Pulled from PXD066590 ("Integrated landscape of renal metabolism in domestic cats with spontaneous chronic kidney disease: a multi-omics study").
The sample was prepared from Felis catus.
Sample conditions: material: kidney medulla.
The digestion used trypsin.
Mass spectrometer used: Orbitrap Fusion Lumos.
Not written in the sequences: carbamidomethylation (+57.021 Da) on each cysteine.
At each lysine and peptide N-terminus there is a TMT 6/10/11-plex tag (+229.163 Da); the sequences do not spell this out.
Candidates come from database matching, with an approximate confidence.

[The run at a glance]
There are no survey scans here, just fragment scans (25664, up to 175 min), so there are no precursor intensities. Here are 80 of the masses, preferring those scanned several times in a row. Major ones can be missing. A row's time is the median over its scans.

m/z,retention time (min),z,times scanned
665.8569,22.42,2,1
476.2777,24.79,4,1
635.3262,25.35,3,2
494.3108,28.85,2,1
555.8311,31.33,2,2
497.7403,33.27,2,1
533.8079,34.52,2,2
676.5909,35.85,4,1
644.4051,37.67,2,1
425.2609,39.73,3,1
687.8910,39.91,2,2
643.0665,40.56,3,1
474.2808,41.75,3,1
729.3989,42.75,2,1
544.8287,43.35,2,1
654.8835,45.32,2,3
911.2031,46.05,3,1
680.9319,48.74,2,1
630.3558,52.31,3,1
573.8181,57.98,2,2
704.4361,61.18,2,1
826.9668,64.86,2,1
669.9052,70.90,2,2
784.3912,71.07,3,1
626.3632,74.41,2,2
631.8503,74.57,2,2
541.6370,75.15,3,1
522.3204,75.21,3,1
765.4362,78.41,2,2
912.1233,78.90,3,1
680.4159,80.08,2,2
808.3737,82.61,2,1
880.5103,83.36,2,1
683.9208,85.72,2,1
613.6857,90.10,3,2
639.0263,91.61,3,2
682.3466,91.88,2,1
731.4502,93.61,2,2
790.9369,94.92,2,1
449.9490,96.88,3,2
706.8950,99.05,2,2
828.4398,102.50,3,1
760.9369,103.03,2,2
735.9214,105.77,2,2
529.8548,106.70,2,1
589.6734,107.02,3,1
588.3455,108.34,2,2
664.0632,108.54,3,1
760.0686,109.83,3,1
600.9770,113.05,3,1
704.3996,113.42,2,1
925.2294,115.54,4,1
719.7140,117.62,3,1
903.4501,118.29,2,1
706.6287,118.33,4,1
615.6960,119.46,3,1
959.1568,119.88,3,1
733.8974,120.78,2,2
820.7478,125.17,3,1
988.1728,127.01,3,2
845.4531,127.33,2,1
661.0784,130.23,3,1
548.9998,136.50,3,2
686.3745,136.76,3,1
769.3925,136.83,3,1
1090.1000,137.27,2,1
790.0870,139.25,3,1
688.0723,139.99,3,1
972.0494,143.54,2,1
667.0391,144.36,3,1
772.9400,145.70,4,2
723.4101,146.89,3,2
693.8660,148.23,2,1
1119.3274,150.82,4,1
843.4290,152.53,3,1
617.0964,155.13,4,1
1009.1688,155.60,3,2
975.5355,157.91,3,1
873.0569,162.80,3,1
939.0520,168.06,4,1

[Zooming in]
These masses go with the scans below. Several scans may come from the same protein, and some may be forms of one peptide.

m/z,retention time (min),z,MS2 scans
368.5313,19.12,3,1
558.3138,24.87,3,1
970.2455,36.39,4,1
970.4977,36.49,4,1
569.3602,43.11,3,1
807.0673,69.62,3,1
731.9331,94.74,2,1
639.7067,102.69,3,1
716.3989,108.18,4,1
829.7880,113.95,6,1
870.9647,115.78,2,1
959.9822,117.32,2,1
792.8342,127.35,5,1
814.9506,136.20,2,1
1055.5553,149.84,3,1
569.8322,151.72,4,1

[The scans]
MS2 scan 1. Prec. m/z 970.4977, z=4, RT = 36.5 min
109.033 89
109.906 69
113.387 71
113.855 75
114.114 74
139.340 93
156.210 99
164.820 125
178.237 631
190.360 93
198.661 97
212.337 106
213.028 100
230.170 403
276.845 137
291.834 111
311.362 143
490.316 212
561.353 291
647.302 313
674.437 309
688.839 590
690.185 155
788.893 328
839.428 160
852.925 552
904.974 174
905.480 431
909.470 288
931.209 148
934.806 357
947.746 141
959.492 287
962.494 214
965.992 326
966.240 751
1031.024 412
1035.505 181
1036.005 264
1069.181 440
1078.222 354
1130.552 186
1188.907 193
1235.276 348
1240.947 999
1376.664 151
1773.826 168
Interpreted peaks: parent-NH3(4+) M+1 966.240, b7(2+) 688.839, b10(2+) 852.925, y12(2+) M+1 905.480, y14(2+) 1031.024, cleaved tag 230.170, b9(2+) 788.893, parent-NH3(4+) 965.992, b3 647.302, y4 674.437, y3 561.353, b11(2+) 909.470, b13(2+) M+1 1036.005, y13(2+) 962.494, y2 490.316, b13(2+) 1035.505, y12(2+) 904.974, b7 1376.664
Potential peptides:
  CQEPCKDTVQIHDTTGKDCQDIANK with an M+1 precursor (prob. 0.90)

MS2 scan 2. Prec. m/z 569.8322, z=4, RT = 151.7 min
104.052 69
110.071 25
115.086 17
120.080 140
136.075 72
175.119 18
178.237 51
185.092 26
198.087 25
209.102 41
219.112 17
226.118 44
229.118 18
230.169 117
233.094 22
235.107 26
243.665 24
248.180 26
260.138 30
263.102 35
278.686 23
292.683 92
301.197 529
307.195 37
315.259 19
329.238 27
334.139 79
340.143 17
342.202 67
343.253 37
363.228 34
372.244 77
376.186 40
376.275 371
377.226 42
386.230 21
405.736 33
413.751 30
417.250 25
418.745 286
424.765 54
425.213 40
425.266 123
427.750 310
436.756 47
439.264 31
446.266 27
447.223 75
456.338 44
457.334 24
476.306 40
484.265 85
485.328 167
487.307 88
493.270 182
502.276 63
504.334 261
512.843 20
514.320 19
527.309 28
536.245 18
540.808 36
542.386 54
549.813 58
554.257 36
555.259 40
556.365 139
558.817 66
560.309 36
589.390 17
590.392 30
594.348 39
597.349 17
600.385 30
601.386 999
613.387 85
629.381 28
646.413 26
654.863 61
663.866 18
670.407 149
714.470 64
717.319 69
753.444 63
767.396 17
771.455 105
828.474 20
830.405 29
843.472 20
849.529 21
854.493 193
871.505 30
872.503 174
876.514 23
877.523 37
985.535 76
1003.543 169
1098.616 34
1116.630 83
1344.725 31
Interpreted peaks: y3 601.386, y3(2+) 301.197, y1 376.275, y2 504.334, b8-H2O 854.493, b8 872.503, b9 1003.543, b3 485.328, b6 670.407, imm. F 120.080, b4 556.365, cleaved tag 230.169, b7 771.455, y3-NH3(2+) 292.683, y2-NH3 487.307, b5 613.387, b10 1116.630, internal-DFA 334.139, b2 372.244, b9-H2O 985.535, internal-TTMI 447.223, imm. M 104.052, internal-IID 342.202, y4 714.470, internal-PQ 226.118, internal-IDF 376.186, internal-DF 263.102, b10-H2O 1098.616, b12 1344.725, internal-DF-CO 235.107, a3 457.334, internal-TM 233.094, internal-ID 229.118, internal-FA 219.112
Potential peptides:
  AALAGGTTMIIDFAIPQK (prob. 0.99)

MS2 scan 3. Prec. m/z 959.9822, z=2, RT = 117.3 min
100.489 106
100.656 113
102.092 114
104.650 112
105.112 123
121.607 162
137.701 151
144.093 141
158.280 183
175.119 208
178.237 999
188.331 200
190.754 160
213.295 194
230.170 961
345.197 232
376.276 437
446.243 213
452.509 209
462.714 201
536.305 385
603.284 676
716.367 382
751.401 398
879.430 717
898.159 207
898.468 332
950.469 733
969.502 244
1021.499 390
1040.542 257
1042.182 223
Interpreted peaks: cleaved tag 230.170, b6 950.469, b5 879.430, b3 603.284, y1 376.276, y4 751.401, b7 1021.499, y2 536.305, b4 716.367, y5 898.468, y7 1040.542, y6 969.502, b1 345.197, a2 446.243
Potential peptides:
  DEELYAAFSQCK (prob. 0.99)

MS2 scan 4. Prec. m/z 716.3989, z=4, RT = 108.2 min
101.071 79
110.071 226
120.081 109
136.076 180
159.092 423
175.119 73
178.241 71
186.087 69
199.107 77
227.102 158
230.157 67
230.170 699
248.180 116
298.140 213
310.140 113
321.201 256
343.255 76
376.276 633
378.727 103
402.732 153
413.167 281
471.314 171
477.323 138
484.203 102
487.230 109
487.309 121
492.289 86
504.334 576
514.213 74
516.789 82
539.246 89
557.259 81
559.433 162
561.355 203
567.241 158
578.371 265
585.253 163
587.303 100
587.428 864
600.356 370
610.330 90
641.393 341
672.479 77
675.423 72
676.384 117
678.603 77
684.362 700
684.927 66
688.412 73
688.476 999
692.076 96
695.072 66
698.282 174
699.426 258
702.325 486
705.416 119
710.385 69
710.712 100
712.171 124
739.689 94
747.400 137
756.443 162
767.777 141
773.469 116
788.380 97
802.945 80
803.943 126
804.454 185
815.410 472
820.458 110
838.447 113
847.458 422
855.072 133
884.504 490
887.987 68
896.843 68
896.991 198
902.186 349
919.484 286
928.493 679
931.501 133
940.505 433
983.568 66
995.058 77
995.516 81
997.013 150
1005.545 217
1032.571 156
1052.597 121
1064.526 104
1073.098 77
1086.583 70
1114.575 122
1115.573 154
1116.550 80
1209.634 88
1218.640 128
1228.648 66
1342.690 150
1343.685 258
Interpreted peaks: cleaved tag 230.170, y1 376.276, b6 884.504, y15(2+) 940.505, y13(2+) 847.458, b3 600.356, y3 578.371, b4 699.426, b17(2+) 1005.545, y14(2+) 896.991, b2 471.314, b5 756.443, y2 477.323, y11(2+) 747.400, y15-H2O(2+) 931.501, y12(2+) 803.943, b8-H2O 1052.597, y13-H2O(2+) 838.447, imm. F 120.081, y9 1209.634, imm. Q 101.071, b1 343.255, y4-H2O 688.412, y14-H2O(2+) 887.987, y2-H2O(2+) 230.157, b7 983.568
Potential peptides:
  LQEVGQVSVSLQRPSGDFQTTK (prob. 0.99)

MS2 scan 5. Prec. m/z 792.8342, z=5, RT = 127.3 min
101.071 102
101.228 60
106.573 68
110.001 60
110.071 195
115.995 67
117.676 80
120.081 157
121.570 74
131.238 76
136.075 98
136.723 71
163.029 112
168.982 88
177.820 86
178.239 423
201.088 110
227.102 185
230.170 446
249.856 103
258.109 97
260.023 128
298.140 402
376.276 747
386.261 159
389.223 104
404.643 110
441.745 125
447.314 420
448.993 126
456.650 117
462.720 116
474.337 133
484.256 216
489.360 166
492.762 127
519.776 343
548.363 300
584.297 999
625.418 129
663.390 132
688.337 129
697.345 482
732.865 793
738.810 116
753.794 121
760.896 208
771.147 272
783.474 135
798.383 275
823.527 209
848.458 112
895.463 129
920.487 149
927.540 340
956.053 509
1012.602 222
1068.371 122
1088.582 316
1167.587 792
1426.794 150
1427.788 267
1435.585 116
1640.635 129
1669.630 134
Interpreted peaks: b9(2+) 584.297, b12(2+) 732.865, b9 1167.587, y1 376.276, y15(2+) 956.053, b11(2+) 697.345, cleaved tag 230.170, y2 447.314, internal-AEP 298.140, b8(2+) 519.776, y14(2+) 927.540, y9 1088.582, y3 548.363, b13(2+) 798.383, b23-NH3(2+) 1427.788, y16(2+) 1012.602, b7(2+) 484.256, imm. H 110.071, internal-EP 227.102, y7 920.487, y4 663.390, b11-H2O(2+) 688.337, internal-AE 201.088, imm. Q 101.071, internal-EGA 258.109
Potential peptides:
  VHVSEEGAEPEAMLQVLGPKPTLPAGAEDTAK with an M+1 precursor (prob. 0.90)

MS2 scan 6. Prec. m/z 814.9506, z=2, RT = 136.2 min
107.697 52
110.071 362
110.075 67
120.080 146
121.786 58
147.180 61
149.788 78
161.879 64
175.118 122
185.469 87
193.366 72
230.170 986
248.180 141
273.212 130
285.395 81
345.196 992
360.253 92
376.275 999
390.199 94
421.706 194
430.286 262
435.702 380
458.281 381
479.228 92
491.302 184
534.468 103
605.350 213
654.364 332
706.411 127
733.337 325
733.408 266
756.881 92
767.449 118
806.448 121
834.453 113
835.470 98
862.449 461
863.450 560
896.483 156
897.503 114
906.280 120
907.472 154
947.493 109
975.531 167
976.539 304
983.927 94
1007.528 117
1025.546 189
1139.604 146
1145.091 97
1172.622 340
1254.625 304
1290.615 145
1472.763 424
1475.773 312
Interpreted peaks: y1 376.275, b1 345.196, cleaved tag 230.170, b5 862.449, b2 458.281, y3 654.364, b4 733.408, a2 430.286, b3 605.350, y2 491.302, b6 975.531, y5 896.483, imm. F 120.080, y4 767.449, y6-NH3 1007.528, a5 834.453
Potential peptides:
  DIFQEIYDK (prob. 0.99)

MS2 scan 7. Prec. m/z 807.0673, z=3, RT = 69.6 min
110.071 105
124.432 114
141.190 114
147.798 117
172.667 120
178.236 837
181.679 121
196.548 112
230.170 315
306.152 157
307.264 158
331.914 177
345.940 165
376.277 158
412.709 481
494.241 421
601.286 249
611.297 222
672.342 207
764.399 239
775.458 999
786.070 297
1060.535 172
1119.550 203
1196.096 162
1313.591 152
Interpreted peaks: b5(2+) 412.709, b6(2+) 494.241, cleaved tag 230.170, b8(2+) 601.286, b3 611.297, y6 672.342, y11 1119.550, b3(2+) 306.152, imm. H 110.071
Potential peptides:
  N[+0.9840]EHVNYVDVGGAYVGPTQNR (prob. 0.80)
  another sequence or form (prob. 0.20)

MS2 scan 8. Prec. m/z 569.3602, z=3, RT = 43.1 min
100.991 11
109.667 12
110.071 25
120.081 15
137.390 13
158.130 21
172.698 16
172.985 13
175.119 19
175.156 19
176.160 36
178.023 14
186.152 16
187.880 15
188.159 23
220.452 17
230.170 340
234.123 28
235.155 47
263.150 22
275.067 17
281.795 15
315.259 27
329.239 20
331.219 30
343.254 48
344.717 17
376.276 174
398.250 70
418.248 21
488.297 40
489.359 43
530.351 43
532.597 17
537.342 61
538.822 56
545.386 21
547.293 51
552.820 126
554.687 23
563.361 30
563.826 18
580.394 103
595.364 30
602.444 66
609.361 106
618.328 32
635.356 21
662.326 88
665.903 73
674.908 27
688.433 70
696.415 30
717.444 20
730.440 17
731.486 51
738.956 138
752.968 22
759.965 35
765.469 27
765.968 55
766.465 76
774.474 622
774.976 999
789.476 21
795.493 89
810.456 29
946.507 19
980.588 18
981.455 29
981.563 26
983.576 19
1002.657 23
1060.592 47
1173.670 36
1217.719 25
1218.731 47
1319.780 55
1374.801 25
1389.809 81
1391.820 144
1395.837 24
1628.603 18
Interpreted peaks: cleaved tag 230.170, y1 376.276, b6(2+) 552.820, b7(2+) 609.361, y6(2+) 580.394, b8(2+) 665.903, y8(2+) 688.433, y3 602.444, y4 731.486, b3 547.293, y2 489.359, b5(2+) 488.297, b4 618.328, parent-H2O(3+) 563.361, b1 331.219, b7 1217.719, b2 418.248
Potential peptides:
  TSEAKELIK (prob. 0.99)

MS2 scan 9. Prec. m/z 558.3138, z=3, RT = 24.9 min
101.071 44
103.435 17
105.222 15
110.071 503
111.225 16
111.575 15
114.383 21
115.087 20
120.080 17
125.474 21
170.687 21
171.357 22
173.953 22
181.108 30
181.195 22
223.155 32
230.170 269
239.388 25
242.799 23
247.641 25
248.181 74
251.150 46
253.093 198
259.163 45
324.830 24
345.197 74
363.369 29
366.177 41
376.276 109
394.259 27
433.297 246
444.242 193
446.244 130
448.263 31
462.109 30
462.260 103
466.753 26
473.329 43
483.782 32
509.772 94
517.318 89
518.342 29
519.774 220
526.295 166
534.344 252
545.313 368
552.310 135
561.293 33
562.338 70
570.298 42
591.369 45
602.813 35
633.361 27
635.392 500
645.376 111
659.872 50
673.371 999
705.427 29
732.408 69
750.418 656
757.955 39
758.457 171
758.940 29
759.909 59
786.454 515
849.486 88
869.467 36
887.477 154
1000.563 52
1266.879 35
Interpreted peaks: b4 673.371, y5 750.418, b5 786.454, imm. H 110.071, y4 635.392, b3 545.313, cleaved tag 230.170, y3 534.344, y2 433.297, b7(2+) 519.774, internal-HD 253.093, y6(2+) 444.242, a5 758.457, y6 887.477, parent-H2O(3+) 552.310, b2 446.244, a4 645.376, y1 376.276, b6(2+) 462.260, a3 517.318, b1 345.197, y5-H2O 732.408, y7 1000.563, internal-IH 251.150, y3-NH3(2+) 259.163, imm. Q 101.071, b8(2+) 570.298, internal-IHD 366.177, y6-H2O 869.467, b8-H2O(2+) 561.293, internal-IH-CO 223.155
Potential peptides:
  DTVQIHDTTGK (prob. 0.99)

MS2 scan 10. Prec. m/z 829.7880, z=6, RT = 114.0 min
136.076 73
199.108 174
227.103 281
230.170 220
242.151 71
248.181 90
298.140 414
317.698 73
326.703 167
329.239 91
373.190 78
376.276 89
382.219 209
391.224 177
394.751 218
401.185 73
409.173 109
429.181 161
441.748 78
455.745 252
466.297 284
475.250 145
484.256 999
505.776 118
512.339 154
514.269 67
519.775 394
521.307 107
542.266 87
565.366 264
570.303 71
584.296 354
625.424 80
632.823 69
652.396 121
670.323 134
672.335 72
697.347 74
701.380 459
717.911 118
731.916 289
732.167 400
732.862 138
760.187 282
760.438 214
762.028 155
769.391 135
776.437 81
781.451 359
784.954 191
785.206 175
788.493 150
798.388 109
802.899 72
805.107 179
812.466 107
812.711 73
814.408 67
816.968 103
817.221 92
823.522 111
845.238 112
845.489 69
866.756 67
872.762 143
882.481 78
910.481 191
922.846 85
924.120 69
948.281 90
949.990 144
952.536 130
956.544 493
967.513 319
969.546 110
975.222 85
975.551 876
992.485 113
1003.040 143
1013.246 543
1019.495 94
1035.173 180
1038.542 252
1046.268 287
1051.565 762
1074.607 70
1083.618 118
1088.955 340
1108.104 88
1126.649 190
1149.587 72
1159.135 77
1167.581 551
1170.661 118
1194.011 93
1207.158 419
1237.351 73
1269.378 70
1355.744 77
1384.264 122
Interpreted peaks: b7(2+) 484.256, y22(3+) 975.551, y16(2+) 1051.565, b9 1167.581, y23(3+) 1013.246, y21(3+) 956.544, y16(3+) 701.380, y19(2+) 1207.158, internal-AEP 298.140, b8(2+) 519.775, b9(2+) 584.296, y25(3+) 1088.955, b7 967.513, y24(3+) 1046.268, b2 466.297, internal-EP 227.103, b3 565.366, b8 1038.542, b6(2+) 455.745, cleaved tag 230.170, y5(2+) 394.751, b5-H2O(2+) 382.219, b6 910.481, y26(3+) 1126.649, y19(3+) 805.107, b5(2+) 391.224, internal-PT 199.108, b4(2+) 326.703, internal-PEAM 429.181, internal-GPK 512.339, y5 788.493, b7-H2O(2+) 475.250, y15(2+) 1003.040, b12(2+) 732.862, internal-PEAMLQ 670.323, b4 652.396, b13(2+) 798.388, y10(3+) 521.307, y28(3+) 1194.011, b1 329.239, y1 376.276, y17(2+) 1108.104, internal-PEAML 542.266, internal-LGPK 625.424, internal-MLQ 373.190, b11(2+) 697.347, b4-H2O(2+) 317.698, internal-LQ 242.151, y30(3+) 1269.378, b10(2+) 632.823
Potential peptides:
  VHVSEEGAEPEAMLQVLGPKPTLPAGAEDTAKEDAANRK with an M+1 precursor (prob. 0.90)

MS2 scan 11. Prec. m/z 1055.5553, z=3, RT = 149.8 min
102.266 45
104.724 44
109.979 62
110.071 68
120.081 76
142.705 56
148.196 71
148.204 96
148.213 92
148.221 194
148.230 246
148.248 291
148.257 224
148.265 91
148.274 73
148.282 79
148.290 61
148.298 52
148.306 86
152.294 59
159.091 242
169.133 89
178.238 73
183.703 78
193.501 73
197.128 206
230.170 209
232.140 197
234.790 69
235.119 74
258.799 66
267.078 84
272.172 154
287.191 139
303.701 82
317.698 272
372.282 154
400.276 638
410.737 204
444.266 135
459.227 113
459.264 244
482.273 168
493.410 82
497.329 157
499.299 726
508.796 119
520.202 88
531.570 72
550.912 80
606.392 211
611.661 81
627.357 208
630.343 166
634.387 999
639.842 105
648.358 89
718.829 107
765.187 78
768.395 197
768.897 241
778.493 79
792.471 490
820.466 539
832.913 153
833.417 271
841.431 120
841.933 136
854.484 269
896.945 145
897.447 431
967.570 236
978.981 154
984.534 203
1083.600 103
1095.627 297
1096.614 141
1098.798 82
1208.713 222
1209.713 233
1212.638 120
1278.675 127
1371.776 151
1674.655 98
Interpreted peaks: none made
Potential peptides: none found
A peptide near this m/z would explain some peaks: GLPHWPVFDQEEQYLQLNLQPAVGR (3+), giving y2 232.140, b2 400.276, b3 497.329, y5 499.299, y6 627.357, b4 634.387, b5 820.466, y8 854.484, y9 967.570, y10 1095.627, y11 1208.713, b9 1278.675, y12 1371.776

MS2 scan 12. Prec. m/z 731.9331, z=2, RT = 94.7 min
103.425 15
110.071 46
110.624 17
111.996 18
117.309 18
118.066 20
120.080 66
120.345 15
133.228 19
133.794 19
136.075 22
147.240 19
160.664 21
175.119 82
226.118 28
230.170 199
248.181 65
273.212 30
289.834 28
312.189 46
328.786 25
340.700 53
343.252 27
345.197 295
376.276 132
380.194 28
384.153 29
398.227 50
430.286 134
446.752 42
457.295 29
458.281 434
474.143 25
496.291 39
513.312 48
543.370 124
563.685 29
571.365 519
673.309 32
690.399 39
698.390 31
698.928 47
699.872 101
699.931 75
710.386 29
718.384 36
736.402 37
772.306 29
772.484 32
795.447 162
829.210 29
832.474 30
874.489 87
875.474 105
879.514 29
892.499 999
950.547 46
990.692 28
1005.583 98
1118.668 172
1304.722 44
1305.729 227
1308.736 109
Interpreted peaks: y10 892.499, b3 571.365, b2 458.281, b1 345.197, cleaved tag 230.170, y12 1118.668, y9 795.447, a2 430.286, a3 543.370, y10-NH3 875.474, y11 1005.583, y1 175.119, y9(2+) 398.227, y5 513.312, b8 950.547, y10(2+) 446.752, y5-NH3 496.291, y8 698.390, b7 879.514, internal-PPGGA 380.194, internal-GAP 226.118
Potential peptides:
  DLLPPGGAPAGLR (prob. 0.99)

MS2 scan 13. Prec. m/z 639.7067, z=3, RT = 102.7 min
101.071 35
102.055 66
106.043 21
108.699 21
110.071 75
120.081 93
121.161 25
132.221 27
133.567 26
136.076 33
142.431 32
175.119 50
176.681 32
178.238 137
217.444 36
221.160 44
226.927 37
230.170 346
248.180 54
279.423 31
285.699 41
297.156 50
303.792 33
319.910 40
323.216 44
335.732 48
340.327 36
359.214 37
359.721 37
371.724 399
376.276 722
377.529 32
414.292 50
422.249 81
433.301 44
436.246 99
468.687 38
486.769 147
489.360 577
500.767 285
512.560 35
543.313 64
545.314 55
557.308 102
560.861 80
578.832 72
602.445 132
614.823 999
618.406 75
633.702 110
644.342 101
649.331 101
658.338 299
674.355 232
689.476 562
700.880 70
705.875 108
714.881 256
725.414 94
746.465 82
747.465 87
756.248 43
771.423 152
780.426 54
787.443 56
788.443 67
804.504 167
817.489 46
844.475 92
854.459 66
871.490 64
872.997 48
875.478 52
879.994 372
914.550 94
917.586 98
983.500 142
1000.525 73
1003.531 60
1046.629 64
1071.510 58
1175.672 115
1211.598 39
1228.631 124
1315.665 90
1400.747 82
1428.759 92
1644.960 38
Interpreted peaks: b9(2+) 614.823, y1 376.276, y2 489.360, y4 689.476, b5(2+) 371.724, cleaved tag 230.170, b10(2+) 658.338, b7(2+) 500.767, b11(2+) 714.881, y5 804.504, b12(2+) 771.423, b7-NH3 983.500, y3 602.445, b9 1228.631, y8 1175.672, parent-H2O(3+) 633.702, b11-H2O(2+) 705.875, b8(2+) 557.308, b10-H2O(2+) 649.331, b6(2+) 436.246, y6 917.586, b5-NH3 725.414, b11 1428.759, b10 1315.665, b7 1000.525, imm. E 102.055, b6-NH3 854.459, y7 1046.629, b6 871.490, b2 414.292, b3(2+) 285.699
Potential peptides:
  AIRGDEELDSLIK (prob. 0.99)

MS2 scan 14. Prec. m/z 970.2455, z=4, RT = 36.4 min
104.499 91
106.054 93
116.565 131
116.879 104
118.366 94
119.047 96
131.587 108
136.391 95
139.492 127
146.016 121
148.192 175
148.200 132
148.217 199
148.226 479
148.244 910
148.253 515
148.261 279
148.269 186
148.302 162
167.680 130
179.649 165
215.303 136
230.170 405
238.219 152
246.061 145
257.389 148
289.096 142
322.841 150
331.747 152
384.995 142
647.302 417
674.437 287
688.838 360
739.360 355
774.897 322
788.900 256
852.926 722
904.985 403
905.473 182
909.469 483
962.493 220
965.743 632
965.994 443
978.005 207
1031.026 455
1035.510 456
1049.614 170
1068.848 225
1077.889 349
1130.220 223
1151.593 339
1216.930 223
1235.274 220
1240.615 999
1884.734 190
Interpreted peaks: b10(2+) 852.926, parent-H2O(4+) 965.743, b11(2+) 909.469, b13(2+) 1035.510, y14(2+) 1031.026, parent-NH3(4+) 965.994, b3 647.302, cleaved tag 230.170, y12(2+) 904.985, b7(2+) 688.838, b8(2+) 739.360, y22(3+) 1077.889, y16(2+) 1151.593, y4 674.437, b9(2+) 788.900, b21(3+) 1068.848, b23(3+) 1130.220, y13(2+) 962.493, b12(2+) 978.005, internal-CQ 289.096
Potential peptides:
  CQEPCKDTVQIHDTTGKDCQDIANK (prob. 0.90)

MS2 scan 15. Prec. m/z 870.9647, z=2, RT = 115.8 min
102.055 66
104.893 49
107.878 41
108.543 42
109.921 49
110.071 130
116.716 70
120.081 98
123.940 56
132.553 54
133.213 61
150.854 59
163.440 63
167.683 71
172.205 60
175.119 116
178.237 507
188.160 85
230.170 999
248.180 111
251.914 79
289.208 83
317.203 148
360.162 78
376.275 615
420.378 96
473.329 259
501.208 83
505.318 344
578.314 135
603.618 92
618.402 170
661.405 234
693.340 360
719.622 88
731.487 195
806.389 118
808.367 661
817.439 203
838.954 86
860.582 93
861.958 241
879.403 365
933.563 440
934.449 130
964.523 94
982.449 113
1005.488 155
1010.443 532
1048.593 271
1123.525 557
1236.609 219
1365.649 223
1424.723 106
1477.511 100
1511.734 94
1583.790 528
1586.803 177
Interpreted peaks: cleaved tag 230.170, b5 808.367, y1 376.275, b8 1123.525, b7 1010.443, y6 933.563, b6 879.403, b4 693.340, y2 505.318, y7 1048.593, parent-H2O(2+) 861.958, b10 1365.649, b9 1236.609, y4 731.487, y3 618.402, b1 317.203, b3 578.314, a7 982.449, y10 1424.723, imm. F 120.081, a1 289.208, imm. E 102.055
Potential peptides:
  SFNDDAMLIEK (prob. 0.99)

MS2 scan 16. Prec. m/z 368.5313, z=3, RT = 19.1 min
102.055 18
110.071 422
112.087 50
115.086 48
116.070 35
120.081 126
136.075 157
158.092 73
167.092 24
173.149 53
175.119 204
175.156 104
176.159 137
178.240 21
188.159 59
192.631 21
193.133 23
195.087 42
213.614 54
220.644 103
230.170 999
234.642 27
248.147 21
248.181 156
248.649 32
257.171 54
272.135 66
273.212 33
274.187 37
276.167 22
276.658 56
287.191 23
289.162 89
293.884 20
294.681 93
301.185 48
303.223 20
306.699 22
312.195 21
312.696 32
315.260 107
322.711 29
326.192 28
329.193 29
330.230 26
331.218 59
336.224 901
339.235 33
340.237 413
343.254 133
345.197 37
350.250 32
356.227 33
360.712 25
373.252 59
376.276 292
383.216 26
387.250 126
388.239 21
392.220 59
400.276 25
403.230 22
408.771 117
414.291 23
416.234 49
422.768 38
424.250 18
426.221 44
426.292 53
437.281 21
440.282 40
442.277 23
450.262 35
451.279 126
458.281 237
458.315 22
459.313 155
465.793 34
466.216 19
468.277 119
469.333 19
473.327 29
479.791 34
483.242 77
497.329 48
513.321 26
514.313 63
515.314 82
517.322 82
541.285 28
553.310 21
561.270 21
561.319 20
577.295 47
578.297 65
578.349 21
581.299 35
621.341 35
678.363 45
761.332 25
Interpreted peaks: cleaved tag 230.170, imm. H 110.071, b2 458.281, y1 175.119, imm. Y 136.075, b1 343.254, a1 315.260, y2 289.162, y4 483.242, y1-NH3 158.092, y2-NH3 272.135, y3(2+) 213.614, imm. R-NH3 112.087, b4 678.363, y3 426.221, b3 621.341, y6 761.332, y4-NH3 466.216
Potential peptides:
  IDYGHNR (prob. 0.99)

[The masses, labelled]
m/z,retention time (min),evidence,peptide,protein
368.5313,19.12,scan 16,IDYGHNR,GLB1
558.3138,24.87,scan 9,DTVQIHDTTGK,FGG
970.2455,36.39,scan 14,CQEPCKDTVQIHDTTGKDCQDIANK,a variant or close relative of FGG
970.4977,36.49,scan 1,CQEPCKDTVQIHDTTGKDCQDIANK with an M+1 precursor,a variant or close relative of FGG
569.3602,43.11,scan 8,TSEAKELIK,FGG
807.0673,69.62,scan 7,N[+0.9840]EHVNYVDVGGAYVGPTQNR (uncertain),"MAOA, if the peptide is right"
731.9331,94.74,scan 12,DLLPPGGAPAGLR,DPYS
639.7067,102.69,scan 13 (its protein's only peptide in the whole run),AIRGDEELDSLIK,H2AZ2 (rests on one peptide)
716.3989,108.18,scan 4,LQEVGQVSVSLQRPSGDFQTTK,ITGAV
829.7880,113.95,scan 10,VHVSEEGAEPEAMLQVLGPKPTLPAGAEDTAKEDAANRK with an M+1 precursor,GSN
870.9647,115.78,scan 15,SFNDDAMLIEK,MCCC1
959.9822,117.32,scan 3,DEELYAAFSQCK,DPYS
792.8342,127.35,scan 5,VHVSEEGAEPEAMLQVLGPKPTLPAGAEDTAK with an M+1 precursor,GSN
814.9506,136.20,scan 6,DIFQEIYDK,IDH1
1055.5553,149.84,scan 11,no label,-
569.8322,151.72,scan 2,AALAGGTTMIIDFAIPQK,DPYS

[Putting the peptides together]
- Scans 1, 8, 9 and 14: 3 peptides of Fibrinogen C-terminal domain-containing protein (FGG, A0ABI7YZQ5) or of its close relatives.
- Scans 2, 3 and 12: 3 peptides of Dihydropyrimidinase (DPYS, I4DDA6). These scans cover residues 38-50, 89-106 and 172-183 of its 519 residues.
- Scans 5 and 10: 2 peptides of Gelsolin (GSN, A0ABI7X3H6). These scans cover residues 267-305 of its 791 residues.